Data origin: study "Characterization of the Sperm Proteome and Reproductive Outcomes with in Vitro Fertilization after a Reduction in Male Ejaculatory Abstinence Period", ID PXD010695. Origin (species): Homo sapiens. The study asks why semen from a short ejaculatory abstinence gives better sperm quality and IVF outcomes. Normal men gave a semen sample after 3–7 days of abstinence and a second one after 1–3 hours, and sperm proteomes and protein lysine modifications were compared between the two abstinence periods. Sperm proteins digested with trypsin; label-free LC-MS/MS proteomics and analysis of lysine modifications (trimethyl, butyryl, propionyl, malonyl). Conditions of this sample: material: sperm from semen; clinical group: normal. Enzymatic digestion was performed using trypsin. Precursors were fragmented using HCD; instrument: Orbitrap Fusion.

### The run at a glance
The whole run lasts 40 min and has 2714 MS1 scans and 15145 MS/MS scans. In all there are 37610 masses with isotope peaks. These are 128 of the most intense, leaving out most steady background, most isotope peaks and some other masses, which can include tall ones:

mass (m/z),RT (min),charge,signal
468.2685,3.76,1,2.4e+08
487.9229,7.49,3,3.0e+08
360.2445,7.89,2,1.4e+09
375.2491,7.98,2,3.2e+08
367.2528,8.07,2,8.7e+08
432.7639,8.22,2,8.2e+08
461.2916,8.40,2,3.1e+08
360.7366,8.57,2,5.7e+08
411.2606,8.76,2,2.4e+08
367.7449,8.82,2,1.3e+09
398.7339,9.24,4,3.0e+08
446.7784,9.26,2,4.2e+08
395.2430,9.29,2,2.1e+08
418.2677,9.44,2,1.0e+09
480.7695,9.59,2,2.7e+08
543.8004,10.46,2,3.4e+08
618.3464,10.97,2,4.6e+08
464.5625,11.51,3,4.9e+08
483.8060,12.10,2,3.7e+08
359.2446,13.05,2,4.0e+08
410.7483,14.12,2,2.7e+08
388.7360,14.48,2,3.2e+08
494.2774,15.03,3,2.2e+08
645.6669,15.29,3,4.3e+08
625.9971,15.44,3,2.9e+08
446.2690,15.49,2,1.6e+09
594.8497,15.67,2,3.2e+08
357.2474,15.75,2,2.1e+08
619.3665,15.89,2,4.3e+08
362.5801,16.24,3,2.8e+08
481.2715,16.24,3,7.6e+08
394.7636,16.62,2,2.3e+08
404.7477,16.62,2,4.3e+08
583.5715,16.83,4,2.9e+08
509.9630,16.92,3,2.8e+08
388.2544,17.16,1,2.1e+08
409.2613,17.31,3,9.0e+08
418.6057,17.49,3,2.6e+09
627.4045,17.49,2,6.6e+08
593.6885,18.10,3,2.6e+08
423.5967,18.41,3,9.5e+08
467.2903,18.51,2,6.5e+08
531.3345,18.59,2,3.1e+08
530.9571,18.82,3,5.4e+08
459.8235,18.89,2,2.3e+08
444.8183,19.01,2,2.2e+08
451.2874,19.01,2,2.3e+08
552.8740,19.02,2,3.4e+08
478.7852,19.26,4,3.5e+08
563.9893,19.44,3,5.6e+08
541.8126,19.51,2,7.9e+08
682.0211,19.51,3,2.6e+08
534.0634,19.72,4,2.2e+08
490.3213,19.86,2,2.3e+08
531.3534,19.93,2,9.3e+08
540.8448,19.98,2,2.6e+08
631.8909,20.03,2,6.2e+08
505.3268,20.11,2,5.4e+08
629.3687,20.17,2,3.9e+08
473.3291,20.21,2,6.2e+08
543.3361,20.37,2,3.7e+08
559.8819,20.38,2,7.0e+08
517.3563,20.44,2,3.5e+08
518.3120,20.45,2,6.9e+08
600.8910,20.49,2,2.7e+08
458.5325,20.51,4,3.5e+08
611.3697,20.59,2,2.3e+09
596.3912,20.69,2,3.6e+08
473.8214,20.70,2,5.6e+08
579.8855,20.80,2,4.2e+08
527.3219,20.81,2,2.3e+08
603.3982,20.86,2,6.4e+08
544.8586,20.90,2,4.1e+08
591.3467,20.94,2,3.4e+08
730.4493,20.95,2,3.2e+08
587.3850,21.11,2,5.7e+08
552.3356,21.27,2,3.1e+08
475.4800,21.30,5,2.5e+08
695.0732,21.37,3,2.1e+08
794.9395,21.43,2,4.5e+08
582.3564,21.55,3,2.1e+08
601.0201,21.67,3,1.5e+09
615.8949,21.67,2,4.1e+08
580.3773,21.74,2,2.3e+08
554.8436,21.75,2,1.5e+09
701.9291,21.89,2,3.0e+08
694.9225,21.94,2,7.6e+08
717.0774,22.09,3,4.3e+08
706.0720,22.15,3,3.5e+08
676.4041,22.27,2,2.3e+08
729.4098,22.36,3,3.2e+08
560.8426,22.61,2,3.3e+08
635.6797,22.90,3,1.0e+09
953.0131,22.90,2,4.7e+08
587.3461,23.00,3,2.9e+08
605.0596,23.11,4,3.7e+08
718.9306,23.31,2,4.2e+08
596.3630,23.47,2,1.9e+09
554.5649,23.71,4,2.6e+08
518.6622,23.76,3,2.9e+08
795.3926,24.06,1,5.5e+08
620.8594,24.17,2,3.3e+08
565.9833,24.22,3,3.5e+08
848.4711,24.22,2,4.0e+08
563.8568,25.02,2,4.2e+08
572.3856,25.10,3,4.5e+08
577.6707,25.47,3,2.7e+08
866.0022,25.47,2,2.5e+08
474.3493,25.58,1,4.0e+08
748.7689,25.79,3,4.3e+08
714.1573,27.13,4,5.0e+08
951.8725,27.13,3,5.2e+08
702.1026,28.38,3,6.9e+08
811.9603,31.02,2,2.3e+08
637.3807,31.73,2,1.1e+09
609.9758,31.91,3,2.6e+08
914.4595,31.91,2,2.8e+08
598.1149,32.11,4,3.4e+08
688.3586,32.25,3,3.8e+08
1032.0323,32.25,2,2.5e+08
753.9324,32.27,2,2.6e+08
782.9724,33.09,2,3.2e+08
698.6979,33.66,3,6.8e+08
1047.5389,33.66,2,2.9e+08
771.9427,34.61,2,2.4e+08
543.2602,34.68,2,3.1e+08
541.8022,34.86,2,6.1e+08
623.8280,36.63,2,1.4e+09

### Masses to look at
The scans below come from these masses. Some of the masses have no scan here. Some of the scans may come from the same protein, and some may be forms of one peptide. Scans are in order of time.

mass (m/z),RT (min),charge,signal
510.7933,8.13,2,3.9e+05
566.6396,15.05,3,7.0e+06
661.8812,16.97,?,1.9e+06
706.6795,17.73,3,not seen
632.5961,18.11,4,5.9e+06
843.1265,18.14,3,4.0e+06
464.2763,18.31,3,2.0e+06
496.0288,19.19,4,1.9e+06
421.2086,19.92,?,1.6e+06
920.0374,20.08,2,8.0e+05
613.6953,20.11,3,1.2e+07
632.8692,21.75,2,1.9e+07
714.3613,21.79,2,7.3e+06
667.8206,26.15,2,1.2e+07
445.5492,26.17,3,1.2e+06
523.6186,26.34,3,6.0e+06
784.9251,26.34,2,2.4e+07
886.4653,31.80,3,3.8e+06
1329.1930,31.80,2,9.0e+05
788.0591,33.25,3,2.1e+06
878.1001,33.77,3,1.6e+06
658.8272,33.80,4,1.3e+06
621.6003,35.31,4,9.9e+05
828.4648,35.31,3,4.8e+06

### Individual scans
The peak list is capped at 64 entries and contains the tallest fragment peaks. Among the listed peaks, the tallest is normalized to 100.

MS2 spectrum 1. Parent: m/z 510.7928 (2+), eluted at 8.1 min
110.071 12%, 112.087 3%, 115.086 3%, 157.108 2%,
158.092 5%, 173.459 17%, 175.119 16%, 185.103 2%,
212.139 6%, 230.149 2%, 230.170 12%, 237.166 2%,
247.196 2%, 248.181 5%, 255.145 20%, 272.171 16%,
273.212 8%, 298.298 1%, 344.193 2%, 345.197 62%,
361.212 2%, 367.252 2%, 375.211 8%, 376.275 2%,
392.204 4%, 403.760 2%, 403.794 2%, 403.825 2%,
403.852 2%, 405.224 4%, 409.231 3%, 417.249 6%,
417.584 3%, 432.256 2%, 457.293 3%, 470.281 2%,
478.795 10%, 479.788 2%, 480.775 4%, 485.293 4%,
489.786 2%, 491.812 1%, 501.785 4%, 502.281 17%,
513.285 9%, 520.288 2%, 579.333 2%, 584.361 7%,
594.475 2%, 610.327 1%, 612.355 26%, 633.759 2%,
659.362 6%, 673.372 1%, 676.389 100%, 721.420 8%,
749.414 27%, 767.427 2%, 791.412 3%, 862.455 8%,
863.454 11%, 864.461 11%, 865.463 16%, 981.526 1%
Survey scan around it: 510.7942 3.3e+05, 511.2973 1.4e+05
Suggested sequence: (tmt)-DPAVHPR, high
From: Nucleoporin NUP188 (NUP188, Q5SRE5)
Identified fragments:
110.07 → imm H
112.09 → imm R-17
157.11 → y1-18
158.09 → y1-17
175.12 → y1
230.17 → intact tag
255.15 → y2-17
272.17 → y2
345.20 → b1
375.21 → b5(2+)
392.20 → y3-17
405.22 → int(PAVH)
409.23 → y3
485.29 → a3
501.79 → precursor-18(2+)
502.28 → precursor-17(2+)
513.29 → b3
579.33 → y5
584.36 → a4
612.36 → b4
659.36 → y6-17
676.39 → y6
721.42 → a5
749.41 → b5

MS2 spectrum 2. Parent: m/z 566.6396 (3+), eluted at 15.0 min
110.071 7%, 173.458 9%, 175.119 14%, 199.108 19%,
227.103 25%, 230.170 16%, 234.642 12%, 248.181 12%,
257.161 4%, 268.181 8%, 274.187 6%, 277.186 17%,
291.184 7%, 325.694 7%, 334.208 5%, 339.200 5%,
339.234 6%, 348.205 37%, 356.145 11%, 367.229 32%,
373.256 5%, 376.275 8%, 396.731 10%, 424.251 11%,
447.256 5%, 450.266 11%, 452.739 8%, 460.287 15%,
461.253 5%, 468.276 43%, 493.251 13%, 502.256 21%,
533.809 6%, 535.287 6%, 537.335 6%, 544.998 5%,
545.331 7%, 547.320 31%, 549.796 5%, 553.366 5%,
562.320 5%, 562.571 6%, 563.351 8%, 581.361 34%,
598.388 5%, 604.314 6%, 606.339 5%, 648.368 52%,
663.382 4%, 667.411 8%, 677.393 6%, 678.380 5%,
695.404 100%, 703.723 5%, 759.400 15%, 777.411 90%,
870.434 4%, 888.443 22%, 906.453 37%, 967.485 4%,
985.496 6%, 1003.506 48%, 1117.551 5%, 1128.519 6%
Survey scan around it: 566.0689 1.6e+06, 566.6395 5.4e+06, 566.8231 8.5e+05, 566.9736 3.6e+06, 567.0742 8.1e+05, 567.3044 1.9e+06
Suggested sequence: (tmt)-HTLNPEETSSVVR, high
From: Nucleoporin NUP188 (NUP188, Q5SRE5)
Identified fragments:
110.07 → imm H
175.12 → y1
199.11 → int(PE-28)
227.10 → int(PE)
230.17 → intact tag
234.64 → b2(2+)
257.16 → y2-17
274.19 → y2
291.18 → b3(2+)
339.20 → b4-18(2+)
339.23 → a1
348.21 → b4(2+)
356.15 → int(PEE)
367.23 → b1
373.26 → y3
396.73 → b5(2+)
450.27 → b2-18
452.74 → b6-17(2+)
460.29 → y4
461.25 → b6(2+)
468.28 → b2
493.25 → y9-18(2+)
502.26 → y9(2+)
547.32 → y5
553.37 → a3
563.35 → b3-18
581.36 → b3
648.37 → y6
667.41 → a4
677.39 → b4-18
678.38 → b4-17
695.40 → b4
759.40 → y7-18
777.41 → y7
888.44 → y8-18
906.45 → y8
985.50 → y9-18
1003.51 → y9
1117.55 → y10

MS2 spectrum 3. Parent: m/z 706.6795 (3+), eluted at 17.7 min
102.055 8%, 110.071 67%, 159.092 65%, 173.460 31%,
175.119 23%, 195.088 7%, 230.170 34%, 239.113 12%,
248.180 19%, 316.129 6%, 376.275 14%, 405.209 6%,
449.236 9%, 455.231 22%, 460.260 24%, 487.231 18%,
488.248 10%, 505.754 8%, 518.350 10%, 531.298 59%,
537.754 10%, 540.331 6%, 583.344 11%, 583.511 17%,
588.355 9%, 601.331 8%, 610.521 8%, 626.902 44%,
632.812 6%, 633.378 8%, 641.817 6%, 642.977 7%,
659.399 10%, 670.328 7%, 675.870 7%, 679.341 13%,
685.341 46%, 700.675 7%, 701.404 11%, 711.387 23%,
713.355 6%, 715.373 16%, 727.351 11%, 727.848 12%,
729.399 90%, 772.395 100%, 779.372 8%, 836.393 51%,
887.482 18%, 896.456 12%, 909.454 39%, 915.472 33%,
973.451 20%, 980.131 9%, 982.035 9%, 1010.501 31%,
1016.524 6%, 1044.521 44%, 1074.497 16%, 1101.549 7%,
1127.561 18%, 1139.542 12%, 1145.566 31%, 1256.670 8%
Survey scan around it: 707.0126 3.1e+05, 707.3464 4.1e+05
Suggested sequence: (tmt)-TEAPTWETHGNLM(ox)TER, high
From: Nucleoporin NUP188 (NUP188, Q5SRE5)
Identified fragments:
102.06 → imm E
110.07 → imm H
159.09 → imm W
175.12 → y1
195.09 → int(HG)
230.17 → intact tag
239.11 → int(TH)
316.13 → int(WE)
405.21 → y3
455.23 → y8-64(2+)
460.26 → b2
487.23 → y8(2+)
488.25 → y4-64
505.75 → y9-64(2+)
531.30 → b3
537.75 → y9(2+)
601.33 → y5-64
632.81 → b9-18(2+)
641.82 → b9(2+)
670.33 → b10(2+)
685.34 → precursor-64(3+)
700.68 → precursor-18(3+)
701.40 → a5
711.39 → b5-18
715.37 → y6-64
727.35 → b11(2+)
727.85 → b11(2+) iso1
729.40 → b5
772.40 → y7-64
779.37 → y6
836.39 → y7
887.48 → a6
909.45 → y8-64
915.47 → b6
973.45 → y8
1010.50 → y9-64
1016.52 → a7
1044.52 → b7
1074.50 → y9
1127.56 → b8-18
1139.54 → y10-64
1145.57 → b8

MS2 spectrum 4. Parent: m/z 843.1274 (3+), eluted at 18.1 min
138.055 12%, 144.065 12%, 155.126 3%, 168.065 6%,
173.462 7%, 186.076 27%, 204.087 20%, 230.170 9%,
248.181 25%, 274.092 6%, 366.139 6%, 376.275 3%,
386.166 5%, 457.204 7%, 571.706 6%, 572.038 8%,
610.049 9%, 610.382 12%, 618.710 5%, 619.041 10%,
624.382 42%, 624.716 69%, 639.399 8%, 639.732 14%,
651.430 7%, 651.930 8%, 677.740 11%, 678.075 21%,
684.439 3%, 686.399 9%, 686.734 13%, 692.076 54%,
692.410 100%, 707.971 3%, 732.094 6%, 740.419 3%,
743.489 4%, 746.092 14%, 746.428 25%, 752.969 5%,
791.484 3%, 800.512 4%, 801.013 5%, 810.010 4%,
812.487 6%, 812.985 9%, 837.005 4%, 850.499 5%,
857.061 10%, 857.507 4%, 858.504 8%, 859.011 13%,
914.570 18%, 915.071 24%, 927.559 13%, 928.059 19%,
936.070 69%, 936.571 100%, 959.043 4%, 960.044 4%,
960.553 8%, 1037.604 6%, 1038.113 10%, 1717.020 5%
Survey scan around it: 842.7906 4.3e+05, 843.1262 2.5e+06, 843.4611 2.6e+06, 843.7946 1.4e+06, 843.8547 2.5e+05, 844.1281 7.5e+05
Suggested sequence: (tmt)-LK(tmt)NVNFTK(tmt) plus an N-glycan near 876 Da; its composition is open, fairly high
From: ATP-binding cassette sub-family A member 13 (ABCA13, Q86UQ4)
Identified fragments:
138.06 → oxonium HexNAc fragment
144.07 → oxonium HexNAc fragment
168.07 → oxonium HexNAc-2H2O
186.08 → oxonium HexNAc-H2O
204.09 → oxonium HexNAc
230.17 → intact tag
366.14 → oxonium HexHexNAc
376.28 → y1
618.71 → Y1(3+)
619.04 → Y1(3+) iso1
624.38 → y3
686.40 → Y2(3+)
686.73 → Y2(3+) iso1
740.42 → Y3(3+)
927.56 → Y1(2+)
928.06 → Y1(2+) iso1

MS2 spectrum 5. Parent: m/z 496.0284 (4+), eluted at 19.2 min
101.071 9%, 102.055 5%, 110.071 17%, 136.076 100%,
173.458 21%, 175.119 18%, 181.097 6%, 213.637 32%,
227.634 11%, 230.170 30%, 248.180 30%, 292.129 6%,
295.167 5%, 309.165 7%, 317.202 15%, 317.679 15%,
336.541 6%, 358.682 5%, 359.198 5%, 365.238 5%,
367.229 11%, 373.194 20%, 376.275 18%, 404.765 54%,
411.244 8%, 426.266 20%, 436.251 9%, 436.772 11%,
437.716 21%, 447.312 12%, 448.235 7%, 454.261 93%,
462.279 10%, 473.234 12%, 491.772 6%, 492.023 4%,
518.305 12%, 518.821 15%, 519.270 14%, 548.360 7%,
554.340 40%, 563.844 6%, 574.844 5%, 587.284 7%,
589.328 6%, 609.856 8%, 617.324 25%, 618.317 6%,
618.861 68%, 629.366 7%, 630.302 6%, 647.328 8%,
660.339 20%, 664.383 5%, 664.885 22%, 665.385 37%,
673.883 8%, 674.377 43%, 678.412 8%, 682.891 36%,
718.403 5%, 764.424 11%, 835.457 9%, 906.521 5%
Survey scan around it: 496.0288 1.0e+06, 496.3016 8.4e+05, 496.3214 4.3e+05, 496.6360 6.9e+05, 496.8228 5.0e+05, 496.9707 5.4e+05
Suggested sequence: (tmt)-SHYQEAIDIYK(tmt)R, high
From: Intraflagellar transport protein 56 (IFT56, A0AVF1)
Identified fragments:
101.07 → imm Q
102.06 → imm E
110.07 → imm H
136.08 → imm Y
175.12 → y1
227.63 → b2(2+)
230.17 → intact tag
292.13 → int(YQ)
309.17 → b3(2+)
317.20 → b1
373.19 → b4(2+)
404.77 → y4(2+)
426.27 → a2
436.25 → b2-18
437.72 → b5(2+)
454.26 → b2
462.28 → y5(2+)
473.23 → b6(2+)
491.77 → precursor-17(4+)
492.02 → precursor-17(4+) iso1
518.82 → y6(2+)
554.34 → y7(2+)
587.28 → b8(2+)
589.33 → a3
609.86 → y8-18(2+)
617.32 → b3
618.86 → y8(2+)
673.88 → y9-18(2+)
674.38 → y9-17(2+)
678.41 → y3-17
682.89 → y9(2+)
764.42 → y10(2+)
906.52 → y5-17

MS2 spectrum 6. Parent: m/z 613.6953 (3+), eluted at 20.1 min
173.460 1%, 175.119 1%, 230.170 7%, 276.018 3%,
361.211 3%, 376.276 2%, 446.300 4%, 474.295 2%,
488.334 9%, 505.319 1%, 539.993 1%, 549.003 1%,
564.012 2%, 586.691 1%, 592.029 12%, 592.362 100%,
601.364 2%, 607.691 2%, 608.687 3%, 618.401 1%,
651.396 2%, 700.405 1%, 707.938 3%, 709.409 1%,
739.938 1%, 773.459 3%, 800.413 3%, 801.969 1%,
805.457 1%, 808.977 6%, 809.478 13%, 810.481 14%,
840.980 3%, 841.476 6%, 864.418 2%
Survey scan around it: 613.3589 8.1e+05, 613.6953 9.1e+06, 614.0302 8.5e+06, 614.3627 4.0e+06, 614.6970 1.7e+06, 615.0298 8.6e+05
Suggested sequence: (tmt)-MIM(ox)QDK(tmt)LEK(tmt), fairly high
From: Heat shock 70 kDa protein 4 (HSPA4, P34932) (or a close relative)
Identified fragments:
230.17 → intact tag
361.21 → b1
376.28 → y1
446.30 → a2
474.30 → b2
488.33 → y4(2+)
505.32 → y2
592.36 → precursor-64(3+)
607.69 → precursor-18(3+)
618.40 → y3
707.94 → y8-64(2+)
739.94 → y8(2+)
800.41 → b5-64
864.42 → b5

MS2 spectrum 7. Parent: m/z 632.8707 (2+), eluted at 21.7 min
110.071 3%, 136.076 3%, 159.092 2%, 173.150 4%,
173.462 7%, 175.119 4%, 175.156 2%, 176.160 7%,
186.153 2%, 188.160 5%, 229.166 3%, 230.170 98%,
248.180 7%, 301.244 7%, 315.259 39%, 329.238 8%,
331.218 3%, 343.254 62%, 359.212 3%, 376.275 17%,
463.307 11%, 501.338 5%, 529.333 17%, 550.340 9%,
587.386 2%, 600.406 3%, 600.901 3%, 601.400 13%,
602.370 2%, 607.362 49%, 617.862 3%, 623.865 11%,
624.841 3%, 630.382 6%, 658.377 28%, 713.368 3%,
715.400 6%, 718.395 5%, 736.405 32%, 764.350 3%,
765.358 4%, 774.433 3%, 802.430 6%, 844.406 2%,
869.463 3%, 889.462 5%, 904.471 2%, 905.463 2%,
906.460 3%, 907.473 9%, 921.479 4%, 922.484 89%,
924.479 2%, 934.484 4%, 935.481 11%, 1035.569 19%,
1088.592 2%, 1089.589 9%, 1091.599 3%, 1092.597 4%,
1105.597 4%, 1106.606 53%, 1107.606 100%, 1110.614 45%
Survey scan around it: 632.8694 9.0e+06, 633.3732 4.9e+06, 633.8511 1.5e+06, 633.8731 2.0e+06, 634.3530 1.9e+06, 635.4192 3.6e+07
Suggested sequence: (tmt)-IWEGSSK(tmt), high
From: Protein kinase C delta type (PRKCD, Q05655)
Identified fragments:
159.09 → imm W
230.17 → intact tag
315.26 → a1
343.25 → b1
376.28 → y1
463.31 → y2
501.34 → a2
529.33 → b2
550.34 → y3
607.36 → y4
623.87 → precursor-18(2+)
630.38 → a3
658.38 → b3
715.40 → b4
718.40 → y5-18
736.41 → y5
774.43 → a5
802.43 → b5
889.46 → b6
904.47 → y6-18
905.46 → y6-17
922.48 → y6

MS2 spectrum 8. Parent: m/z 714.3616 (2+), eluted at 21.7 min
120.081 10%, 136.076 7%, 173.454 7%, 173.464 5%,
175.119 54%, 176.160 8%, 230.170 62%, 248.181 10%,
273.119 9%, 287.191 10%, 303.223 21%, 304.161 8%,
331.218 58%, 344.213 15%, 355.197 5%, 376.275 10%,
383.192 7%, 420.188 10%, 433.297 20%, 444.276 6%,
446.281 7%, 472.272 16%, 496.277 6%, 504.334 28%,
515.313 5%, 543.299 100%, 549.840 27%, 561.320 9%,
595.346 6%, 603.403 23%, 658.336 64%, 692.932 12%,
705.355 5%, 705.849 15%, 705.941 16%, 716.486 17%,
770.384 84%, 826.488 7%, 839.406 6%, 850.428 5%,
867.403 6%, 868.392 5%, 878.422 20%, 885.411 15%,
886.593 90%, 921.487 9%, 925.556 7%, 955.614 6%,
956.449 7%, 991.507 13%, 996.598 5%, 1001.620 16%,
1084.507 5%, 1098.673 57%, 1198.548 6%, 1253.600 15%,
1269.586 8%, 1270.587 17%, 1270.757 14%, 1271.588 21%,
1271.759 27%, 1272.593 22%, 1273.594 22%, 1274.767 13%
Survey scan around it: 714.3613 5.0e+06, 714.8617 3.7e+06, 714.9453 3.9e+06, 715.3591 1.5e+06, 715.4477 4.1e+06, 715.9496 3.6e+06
Suggested sequence: (tmt)-NQADGYLFDR, high
From: EF-hand domain-containing family member C2 (EFHC2, Q5JST6)
Identified fragments:
120.08 → imm F
136.08 → imm Y
175.12 → y1
230.17 → intact tag
273.12 → y2-17
344.21 → b1
420.19 → y3-17
444.28 → a2
472.27 → b2
515.31 → a3
658.34 → b4
705.36 → precursor-18(2+)
705.85 → precursor-17(2+)
770.38 → y6
850.43 → a6
867.40 → y7-18
868.39 → y7-17
878.42 → b6
885.41 → y7
956.45 → y8
991.51 → b7
1084.51 → y9
1253.60 → b9

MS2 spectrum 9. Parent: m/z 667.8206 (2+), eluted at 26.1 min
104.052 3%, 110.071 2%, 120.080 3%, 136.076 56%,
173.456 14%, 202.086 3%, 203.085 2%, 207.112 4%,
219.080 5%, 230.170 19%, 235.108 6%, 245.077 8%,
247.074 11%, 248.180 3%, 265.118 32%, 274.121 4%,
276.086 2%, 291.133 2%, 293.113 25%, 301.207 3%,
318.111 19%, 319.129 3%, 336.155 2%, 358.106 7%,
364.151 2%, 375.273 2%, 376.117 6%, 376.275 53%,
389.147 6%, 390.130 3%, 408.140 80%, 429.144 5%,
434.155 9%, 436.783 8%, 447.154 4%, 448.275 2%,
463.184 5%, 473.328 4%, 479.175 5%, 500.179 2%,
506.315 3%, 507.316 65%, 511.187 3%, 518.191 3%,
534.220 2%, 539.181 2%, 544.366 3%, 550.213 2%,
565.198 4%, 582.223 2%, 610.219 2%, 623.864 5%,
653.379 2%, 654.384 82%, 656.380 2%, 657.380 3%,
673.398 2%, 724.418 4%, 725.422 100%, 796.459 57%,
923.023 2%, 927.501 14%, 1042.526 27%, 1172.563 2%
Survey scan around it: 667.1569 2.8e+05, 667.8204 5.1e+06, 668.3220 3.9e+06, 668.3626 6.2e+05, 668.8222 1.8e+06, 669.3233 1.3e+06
Suggested sequence: YEDMAAFMK(tmt), high
From: 14-3-3 protein sigma (SFN, P31947)
Identified fragments:
104.05 → imm M
120.08 → imm F
136.08 → imm Y
203.09 → int(MA)
219.08 → int(DM-28)
230.17 → intact tag
245.08 → int(ED)
247.07 → int(DM)
265.12 → a2
274.12 → int(MAA)
293.11 → b2
318.11 → int(DMA)
358.11 → int(EDM-18)
376.12 → int(EDM)
376.28 → y1
389.15 → int(DMAA)
390.13 → b3-18
408.14 → b3
447.15 → int(EDMA)
507.32 → y2
511.19 → a4
539.18 → b4
582.22 → a5
610.22 → b5
654.38 → y3
725.42 → y4
796.46 → y5
927.50 → y6
1042.53 → y7

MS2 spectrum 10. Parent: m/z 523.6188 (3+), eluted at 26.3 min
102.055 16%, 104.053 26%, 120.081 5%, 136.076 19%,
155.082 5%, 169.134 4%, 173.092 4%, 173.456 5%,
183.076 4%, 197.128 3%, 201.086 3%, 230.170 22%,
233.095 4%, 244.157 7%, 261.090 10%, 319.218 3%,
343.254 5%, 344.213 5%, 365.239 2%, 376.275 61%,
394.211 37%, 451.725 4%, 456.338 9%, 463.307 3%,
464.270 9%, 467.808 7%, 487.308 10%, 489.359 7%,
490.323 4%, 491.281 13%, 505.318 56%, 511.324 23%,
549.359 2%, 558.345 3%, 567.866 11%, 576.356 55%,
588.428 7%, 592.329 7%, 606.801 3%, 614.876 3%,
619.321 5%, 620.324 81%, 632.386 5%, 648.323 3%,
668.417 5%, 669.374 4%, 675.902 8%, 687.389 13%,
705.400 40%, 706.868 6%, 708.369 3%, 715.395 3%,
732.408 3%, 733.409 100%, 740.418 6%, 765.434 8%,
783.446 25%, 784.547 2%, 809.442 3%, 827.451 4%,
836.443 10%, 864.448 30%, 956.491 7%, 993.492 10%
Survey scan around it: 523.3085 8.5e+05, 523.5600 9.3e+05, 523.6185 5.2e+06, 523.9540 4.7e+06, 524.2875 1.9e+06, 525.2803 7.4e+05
Suggested sequence: (tmt)-NFELMEAEK(tmt), high
From: Erlin-1 (ERLIN1, O75477)
Identified fragments:
102.06 → imm E
104.05 → imm M
120.08 → imm F
173.09 → int(EA-28)
183.08 → int(EA-18)
201.09 → int(EA)
230.17 → intact tag
233.10 → int(ME-28)
244.16 → y2-18(2+)
261.09 → int(ME)
344.21 → b1
376.28 → y1
487.31 → y2-18
491.28 → b2
505.32 → y2
558.35 → y3-18
576.36 → y3
592.33 → a3
620.32 → b3
687.39 → y4-18
705.40 → y4
715.40 → b4-18
733.41 → b4
836.44 → y5
864.45 → b5
993.49 → b6

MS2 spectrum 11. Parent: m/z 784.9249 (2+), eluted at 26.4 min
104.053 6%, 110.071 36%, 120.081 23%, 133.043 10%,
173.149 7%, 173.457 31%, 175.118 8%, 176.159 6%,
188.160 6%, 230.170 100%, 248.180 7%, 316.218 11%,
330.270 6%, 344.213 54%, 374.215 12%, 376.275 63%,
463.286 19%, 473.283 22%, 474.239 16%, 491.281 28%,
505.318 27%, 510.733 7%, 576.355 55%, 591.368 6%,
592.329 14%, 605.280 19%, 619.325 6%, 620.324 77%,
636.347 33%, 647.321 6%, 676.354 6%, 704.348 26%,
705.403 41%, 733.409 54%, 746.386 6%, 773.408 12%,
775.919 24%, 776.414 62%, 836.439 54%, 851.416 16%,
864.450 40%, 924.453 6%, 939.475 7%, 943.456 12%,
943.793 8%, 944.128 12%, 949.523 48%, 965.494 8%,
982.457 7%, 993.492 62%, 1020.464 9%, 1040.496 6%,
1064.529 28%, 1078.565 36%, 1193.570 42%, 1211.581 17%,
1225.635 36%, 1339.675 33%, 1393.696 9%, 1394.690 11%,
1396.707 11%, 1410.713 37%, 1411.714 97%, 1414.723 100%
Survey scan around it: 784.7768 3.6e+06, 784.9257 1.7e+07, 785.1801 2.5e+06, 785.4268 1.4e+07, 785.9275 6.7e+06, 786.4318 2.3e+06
The same neutral mass as scan 10, in a different charge state and at about the same time. Shared peaks include scan 10's b4, b5, b6, y1, y2, y3, y4 and y5.
Suggested sequence: (tmt)-NFELMEAEK(tmt), high
From: Erlin-1 (ERLIN1, O75477)
Identified fragments:
104.05 → imm M
120.08 → imm F
230.17 → intact tag
316.22 → a1
344.21 → b1
376.28 → y1
463.29 → a2
491.28 → b2
505.32 → y2
576.36 → y3
592.33 → a3
620.32 → b3
705.40 → y4
733.41 → b4
775.92 → precursor-18(2+)
776.41 → precursor-17(2+)
836.44 → y5
864.45 → b5
949.52 → y6
965.49 → a6
993.49 → b6
1064.53 → b7
1078.57 → y7
1193.57 → b8
1225.64 → y8

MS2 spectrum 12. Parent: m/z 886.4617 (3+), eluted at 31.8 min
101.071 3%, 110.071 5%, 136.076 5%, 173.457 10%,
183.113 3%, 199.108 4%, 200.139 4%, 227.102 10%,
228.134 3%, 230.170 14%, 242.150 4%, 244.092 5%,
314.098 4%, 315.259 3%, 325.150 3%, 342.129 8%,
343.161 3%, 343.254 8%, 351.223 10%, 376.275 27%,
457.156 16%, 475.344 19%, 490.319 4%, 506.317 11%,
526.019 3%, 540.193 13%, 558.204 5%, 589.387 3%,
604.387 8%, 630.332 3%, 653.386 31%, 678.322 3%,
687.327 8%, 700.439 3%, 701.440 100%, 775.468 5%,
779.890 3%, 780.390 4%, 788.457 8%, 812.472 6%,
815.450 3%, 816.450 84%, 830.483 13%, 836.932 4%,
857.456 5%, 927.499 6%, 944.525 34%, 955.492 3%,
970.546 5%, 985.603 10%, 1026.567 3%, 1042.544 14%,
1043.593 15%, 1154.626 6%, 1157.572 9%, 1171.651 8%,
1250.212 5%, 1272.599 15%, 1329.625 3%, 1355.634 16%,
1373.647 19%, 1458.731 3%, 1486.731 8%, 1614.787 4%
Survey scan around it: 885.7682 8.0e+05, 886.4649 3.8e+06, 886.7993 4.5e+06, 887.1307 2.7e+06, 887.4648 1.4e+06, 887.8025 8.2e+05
Suggested sequence: (tmt)-IYFYPEDDTIQVNEPEVK(tmt), high
From: EF-hand domain-containing family member C2 (EFHC2, Q5JST6)
Identified fragments:
101.07 → imm Q
136.08 → imm Y
199.11 → int(PE-28)
200.14 → int(QV-28)
227.10 → int(PE)
228.13 → int(QV)
230.17 → intact tag
242.15 → int(IQ)
244.09 → int(NE)
315.26 → a1
325.15 → int(VNE-18)
342.13 → int(PED)
343.16 → int(VNE)
343.25 → b1
351.22 → y4(2+)
376.28 → y1
457.16 → int(PEDD)
475.34 → y2
506.32 → b2
558.20 → int(PEDDT)
604.39 → y3
653.39 → b3
701.44 → y4
788.46 → a4
812.47 → y5-18
816.45 → b4
830.48 → y5
927.50 → y6-17
944.53 → y6
1026.57 → y7-17
1042.54 → b6
1043.59 → y7
1154.63 → y8-17
1157.57 → b7
1171.65 → y8
1272.60 → b8
1355.63 → b9-18
1373.65 → b9
1458.73 → a10
1486.73 → b10
1614.79 → b11

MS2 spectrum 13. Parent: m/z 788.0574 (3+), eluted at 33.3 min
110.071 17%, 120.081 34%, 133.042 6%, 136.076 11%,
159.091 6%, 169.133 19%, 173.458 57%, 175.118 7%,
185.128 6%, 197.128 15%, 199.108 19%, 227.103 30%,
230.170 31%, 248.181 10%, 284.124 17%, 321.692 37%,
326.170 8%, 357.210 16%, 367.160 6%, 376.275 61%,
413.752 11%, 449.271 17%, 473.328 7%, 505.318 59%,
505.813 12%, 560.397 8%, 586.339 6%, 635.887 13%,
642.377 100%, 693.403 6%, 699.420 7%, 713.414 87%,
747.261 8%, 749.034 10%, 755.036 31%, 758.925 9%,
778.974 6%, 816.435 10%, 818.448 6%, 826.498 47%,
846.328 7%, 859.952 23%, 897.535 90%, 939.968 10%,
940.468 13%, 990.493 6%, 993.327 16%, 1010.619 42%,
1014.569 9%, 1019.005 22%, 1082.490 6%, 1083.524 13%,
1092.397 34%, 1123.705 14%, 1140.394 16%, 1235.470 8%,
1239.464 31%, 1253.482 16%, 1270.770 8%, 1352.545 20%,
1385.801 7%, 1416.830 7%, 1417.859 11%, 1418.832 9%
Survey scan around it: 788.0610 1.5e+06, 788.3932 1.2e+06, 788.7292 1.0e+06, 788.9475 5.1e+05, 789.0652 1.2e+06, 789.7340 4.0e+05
Suggested sequence: VPEGTC(cam)SDMDFLIALAHEK(tmt), high
From: EF-hand domain-containing family member C2 (EFHC2, Q5JST6)
Identified fragments:
110.07 → imm H
120.08 → imm F
133.04 → imm C(cam)
169.13 → a2
185.13 → int(IA)
197.13 → b2
199.11 → int(PE-28)
227.10 → int(PE)
230.17 → intact tag
284.12 → int(PEG)
321.69 → y3(2+)
326.17 → b3
357.21 → y4(2+)
376.28 → y1
413.75 → y5(2+)
449.27 → y6(2+)
505.32 → y2
505.81 → y7(2+)
635.89 → y9(2+)
642.38 → y3
693.40 → y10(2+)
713.41 → y4
755.04 → y18(3+)
758.93 → y11(2+)
816.44 → y12(2+)
826.50 → y5
846.33 → b8
859.95 → y13(2+)
897.54 → y6
939.97 → y14(2+)
940.47 → y14(2+) iso1
990.49 → y15(2+)
1010.62 → y7
1019.01 → y16(2+)
1083.52 → y17(2+)
1092.40 → b10
1123.71 → y8
1239.46 → b11
1270.77 → y9
1352.55 → b12
1385.80 → y10

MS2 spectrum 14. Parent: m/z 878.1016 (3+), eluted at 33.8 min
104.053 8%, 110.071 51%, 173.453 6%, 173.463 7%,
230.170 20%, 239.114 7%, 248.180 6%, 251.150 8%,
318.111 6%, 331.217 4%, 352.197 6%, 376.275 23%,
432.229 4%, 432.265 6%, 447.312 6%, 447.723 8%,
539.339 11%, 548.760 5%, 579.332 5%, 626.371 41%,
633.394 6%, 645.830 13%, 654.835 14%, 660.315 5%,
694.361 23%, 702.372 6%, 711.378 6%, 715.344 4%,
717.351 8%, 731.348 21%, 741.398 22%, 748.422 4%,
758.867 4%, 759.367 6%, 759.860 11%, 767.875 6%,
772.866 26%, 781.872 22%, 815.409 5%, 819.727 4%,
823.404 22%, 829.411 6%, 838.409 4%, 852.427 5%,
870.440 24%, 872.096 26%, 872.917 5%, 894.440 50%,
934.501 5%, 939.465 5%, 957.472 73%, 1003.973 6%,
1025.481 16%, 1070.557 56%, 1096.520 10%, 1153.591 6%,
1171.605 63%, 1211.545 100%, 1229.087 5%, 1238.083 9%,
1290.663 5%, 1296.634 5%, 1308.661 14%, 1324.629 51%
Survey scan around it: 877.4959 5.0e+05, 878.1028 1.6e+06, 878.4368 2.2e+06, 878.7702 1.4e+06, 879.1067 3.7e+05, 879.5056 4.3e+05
Suggested sequence: (tmt)-TTFDEAMADLHTLSEDSYK(tmt), high
From: 14-3-3 protein sigma (SFN, P31947)
Identified fragments:
104.05 → imm M
110.07 → imm H
230.17 → intact tag
239.11 → int(HT)
251.15 → int(LH)
318.11 → int(MAD)
331.22 → b1
352.20 → int(LHT)
376.28 → y1
432.27 → b2
539.34 → y2
579.33 → b3
626.37 → y3
645.83 → y9-18(2+)
654.84 → y9(2+)
694.36 → b4
702.37 → y10-18(2+)
711.38 → y10(2+)
731.35 → b11(2+)
741.40 → y4
772.87 → b12-18(2+)
781.87 → b12(2+)
823.40 → b5
829.41 → b13-18(2+)
838.41 → b13(2+)
852.43 → y5-18
870.44 → y5
872.10 → precursor-18(3+)
872.92 → b14-18(2+)
894.44 → b6
939.47 → y6-18
957.47 → y6
1003.97 → b16(2+)
1025.48 → b7
1070.56 → y7
1096.52 → b8
1153.59 → y8-18
1171.61 → y8
1211.55 → b9
1290.66 → y9-18
1296.63 → a10
1308.66 → y9
1324.63 → b10

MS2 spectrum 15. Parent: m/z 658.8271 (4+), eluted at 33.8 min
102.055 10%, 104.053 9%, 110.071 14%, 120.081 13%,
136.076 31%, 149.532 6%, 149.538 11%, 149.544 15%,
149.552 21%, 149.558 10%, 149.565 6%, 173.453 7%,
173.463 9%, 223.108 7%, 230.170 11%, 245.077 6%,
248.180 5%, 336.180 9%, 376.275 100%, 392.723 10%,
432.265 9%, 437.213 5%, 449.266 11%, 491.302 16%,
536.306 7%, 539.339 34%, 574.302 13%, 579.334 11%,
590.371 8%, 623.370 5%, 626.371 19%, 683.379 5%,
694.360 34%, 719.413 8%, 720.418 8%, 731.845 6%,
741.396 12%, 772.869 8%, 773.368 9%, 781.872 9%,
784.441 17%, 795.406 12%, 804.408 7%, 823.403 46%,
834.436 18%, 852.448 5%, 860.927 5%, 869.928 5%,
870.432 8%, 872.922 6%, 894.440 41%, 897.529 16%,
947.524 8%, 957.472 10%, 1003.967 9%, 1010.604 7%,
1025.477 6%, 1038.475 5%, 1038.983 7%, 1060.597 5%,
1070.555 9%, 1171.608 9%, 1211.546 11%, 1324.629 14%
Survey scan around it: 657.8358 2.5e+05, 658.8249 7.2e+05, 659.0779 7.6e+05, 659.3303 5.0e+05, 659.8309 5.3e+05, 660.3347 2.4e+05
The same neutral mass as scan 14, in a different charge state and at about the same time. Shared peaks include scan 14's y1, y2, y3, y4, y5, y6, y7 and y8.
Suggested sequence: (tmt)-TTFDEAMADLHTLSEDSYK(tmt), high
From: 14-3-3 protein sigma (SFN, P31947)
Identified fragments:
102.06 → imm E
104.05 → imm M
110.07 → imm H
120.08 → imm F
136.08 → imm Y
230.17 → intact tag
245.08 → int(DE)
376.28 → y1
432.27 → b2
437.21 → int(ADLH)
539.34 → y2
579.33 → b3
626.37 → y3
694.36 → b4
741.40 → y4
772.87 → b12-18(2+)
773.37 → b12-18(2+) iso1
781.87 → b12(2+)
795.41 → y12-18(2+)
804.41 → y12(2+)
823.40 → b5
860.93 → y13-18(2+)
869.93 → y13(2+)
870.43 → y5
872.92 → b14-18(2+)
894.44 → b6
957.47 → y6
1003.97 → b16(2+)
1025.48 → b7
1038.48 → b17-18(2+)
1038.98 → b17-18(2+) iso1
1070.56 → y7
1171.61 → y8
1211.55 → b9
1324.63 → b10

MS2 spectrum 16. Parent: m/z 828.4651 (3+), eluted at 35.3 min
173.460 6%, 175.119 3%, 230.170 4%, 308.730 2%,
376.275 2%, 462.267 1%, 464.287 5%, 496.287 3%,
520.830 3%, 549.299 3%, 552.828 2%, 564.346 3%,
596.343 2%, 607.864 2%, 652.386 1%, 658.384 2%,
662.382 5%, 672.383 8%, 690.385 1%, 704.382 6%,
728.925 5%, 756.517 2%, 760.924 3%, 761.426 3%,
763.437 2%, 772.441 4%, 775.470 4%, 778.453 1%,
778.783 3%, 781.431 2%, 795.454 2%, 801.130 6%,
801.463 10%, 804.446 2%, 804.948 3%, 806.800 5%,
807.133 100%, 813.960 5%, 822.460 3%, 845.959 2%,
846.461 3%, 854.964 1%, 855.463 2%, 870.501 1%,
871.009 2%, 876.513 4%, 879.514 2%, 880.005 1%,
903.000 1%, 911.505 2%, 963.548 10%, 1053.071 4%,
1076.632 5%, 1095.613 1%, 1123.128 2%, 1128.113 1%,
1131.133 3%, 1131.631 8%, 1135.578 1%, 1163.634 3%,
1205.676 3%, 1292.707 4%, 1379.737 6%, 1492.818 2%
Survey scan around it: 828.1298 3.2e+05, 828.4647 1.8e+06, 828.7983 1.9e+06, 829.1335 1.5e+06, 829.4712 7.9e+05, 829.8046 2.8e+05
Suggested sequence: (tmt)-M(ox)K(tmt)QELSSELSTLLSSLSR, high
From: Nucleoporin NUP188 (NUP188, Q5SRE5)
Identified fragments:
175.12 → y1
230.17 → intact tag
462.27 → y4
496.29 → b4(2+)
549.30 → y5
552.83 → b5(2+)
596.34 → b6(2+)
662.38 → y6
704.38 → b8(2+)
760.92 → b9(2+)
761.43 → b9(2+) iso1
775.47 → y7
804.45 → b10(2+)
804.95 → b10(2+) iso1
807.13 → precursor-64(3+)
822.46 → precursor-18(3+)
845.96 → b11-18(2+)
846.46 → b11-18(2+) iso1
854.96 → b11(2+)
855.46 → b11(2+) iso1
876.51 → y8
903.00 → b12-17(2+)
911.51 → b12(2+)
963.55 → y9
1076.63 → y10
1205.68 → y11
1292.71 → y12
1379.74 → y13
1492.82 → y14

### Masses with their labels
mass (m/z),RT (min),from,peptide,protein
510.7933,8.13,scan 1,(tmt)-DPAVHPR,NUP188
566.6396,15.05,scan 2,(tmt)-HTLNPEETSSVVR,NUP188
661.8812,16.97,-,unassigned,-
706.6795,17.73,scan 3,(tmt)-TEAPTWETHGNLM(ox)TER,NUP188
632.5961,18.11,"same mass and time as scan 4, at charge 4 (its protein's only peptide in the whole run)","(tmt)-LK(tmt)NVNFTK(tmt), glycosylated (about 876 Da of glycan, composition uncertain)",ABCA13 (rests on one peptide)
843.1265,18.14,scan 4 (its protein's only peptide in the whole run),"(tmt)-LK(tmt)NVNFTK(tmt), glycosylated (about 876 Da of glycan, composition uncertain)",ABCA13 (rests on one peptide)
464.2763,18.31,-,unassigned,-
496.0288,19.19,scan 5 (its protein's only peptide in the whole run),(tmt)-SHYQEAIDIYK(tmt)R,IFT56 (rests on one peptide)
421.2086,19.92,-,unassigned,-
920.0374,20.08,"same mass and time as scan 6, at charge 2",(tmt)-MIM(ox)QDK(tmt)LEK(tmt),HSPA4 (or a close relative)
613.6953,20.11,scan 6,(tmt)-MIM(ox)QDK(tmt)LEK(tmt),HSPA4 (or a close relative)
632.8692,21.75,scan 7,(tmt)-IWEGSSK(tmt),PRKCD
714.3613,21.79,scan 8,(tmt)-NQADGYLFDR,EFHC2
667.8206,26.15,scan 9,YEDMAAFMK(tmt),SFN
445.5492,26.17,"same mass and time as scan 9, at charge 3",YEDMAAFMK(tmt),SFN
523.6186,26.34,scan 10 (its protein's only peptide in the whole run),(tmt)-NFELMEAEK(tmt),ERLIN1 (rests on one peptide)
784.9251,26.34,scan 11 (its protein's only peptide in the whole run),(tmt)-NFELMEAEK(tmt),ERLIN1 (rests on one peptide)
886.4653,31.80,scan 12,(tmt)-IYFYPEDDTIQVNEPEVK(tmt),EFHC2
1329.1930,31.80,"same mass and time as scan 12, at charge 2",(tmt)-IYFYPEDDTIQVNEPEVK(tmt),EFHC2
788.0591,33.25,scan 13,VPEGTC(cam)SDMDFLIALAHEK(tmt),EFHC2
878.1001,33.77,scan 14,(tmt)-TTFDEAMADLHTLSEDSYK(tmt),SFN
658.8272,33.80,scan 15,(tmt)-TTFDEAMADLHTLSEDSYK(tmt),SFN
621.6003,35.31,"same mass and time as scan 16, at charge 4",(tmt)-M(ox)K(tmt)QELSSELSTLLSSLSR,NUP188
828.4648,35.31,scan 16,(tmt)-M(ox)K(tmt)QELSSELSTLLSSLSR,NUP188

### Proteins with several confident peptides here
- Scans 1, 2, 3 and 16: 4 peptides of Nucleoporin NUP188 (NUP188, Q5SRE5). These scans cover residues 183-198, 331-343, 1672-1678 and 1683-1700 of its 1749 residues.
- Scans 8, 12 and 13: 3 peptides of EF-hand domain-containing family member C2 (EFHC2, Q5JST6). These scans cover residues 104-121, 313-322 and 609-627 of its 749 residues.
- Scans 9, 14 and 15: 2 peptides of 14-3-3 protein sigma (SFN, P31947). These scans cover residues 19-27 and 196-214 of its 248 residues.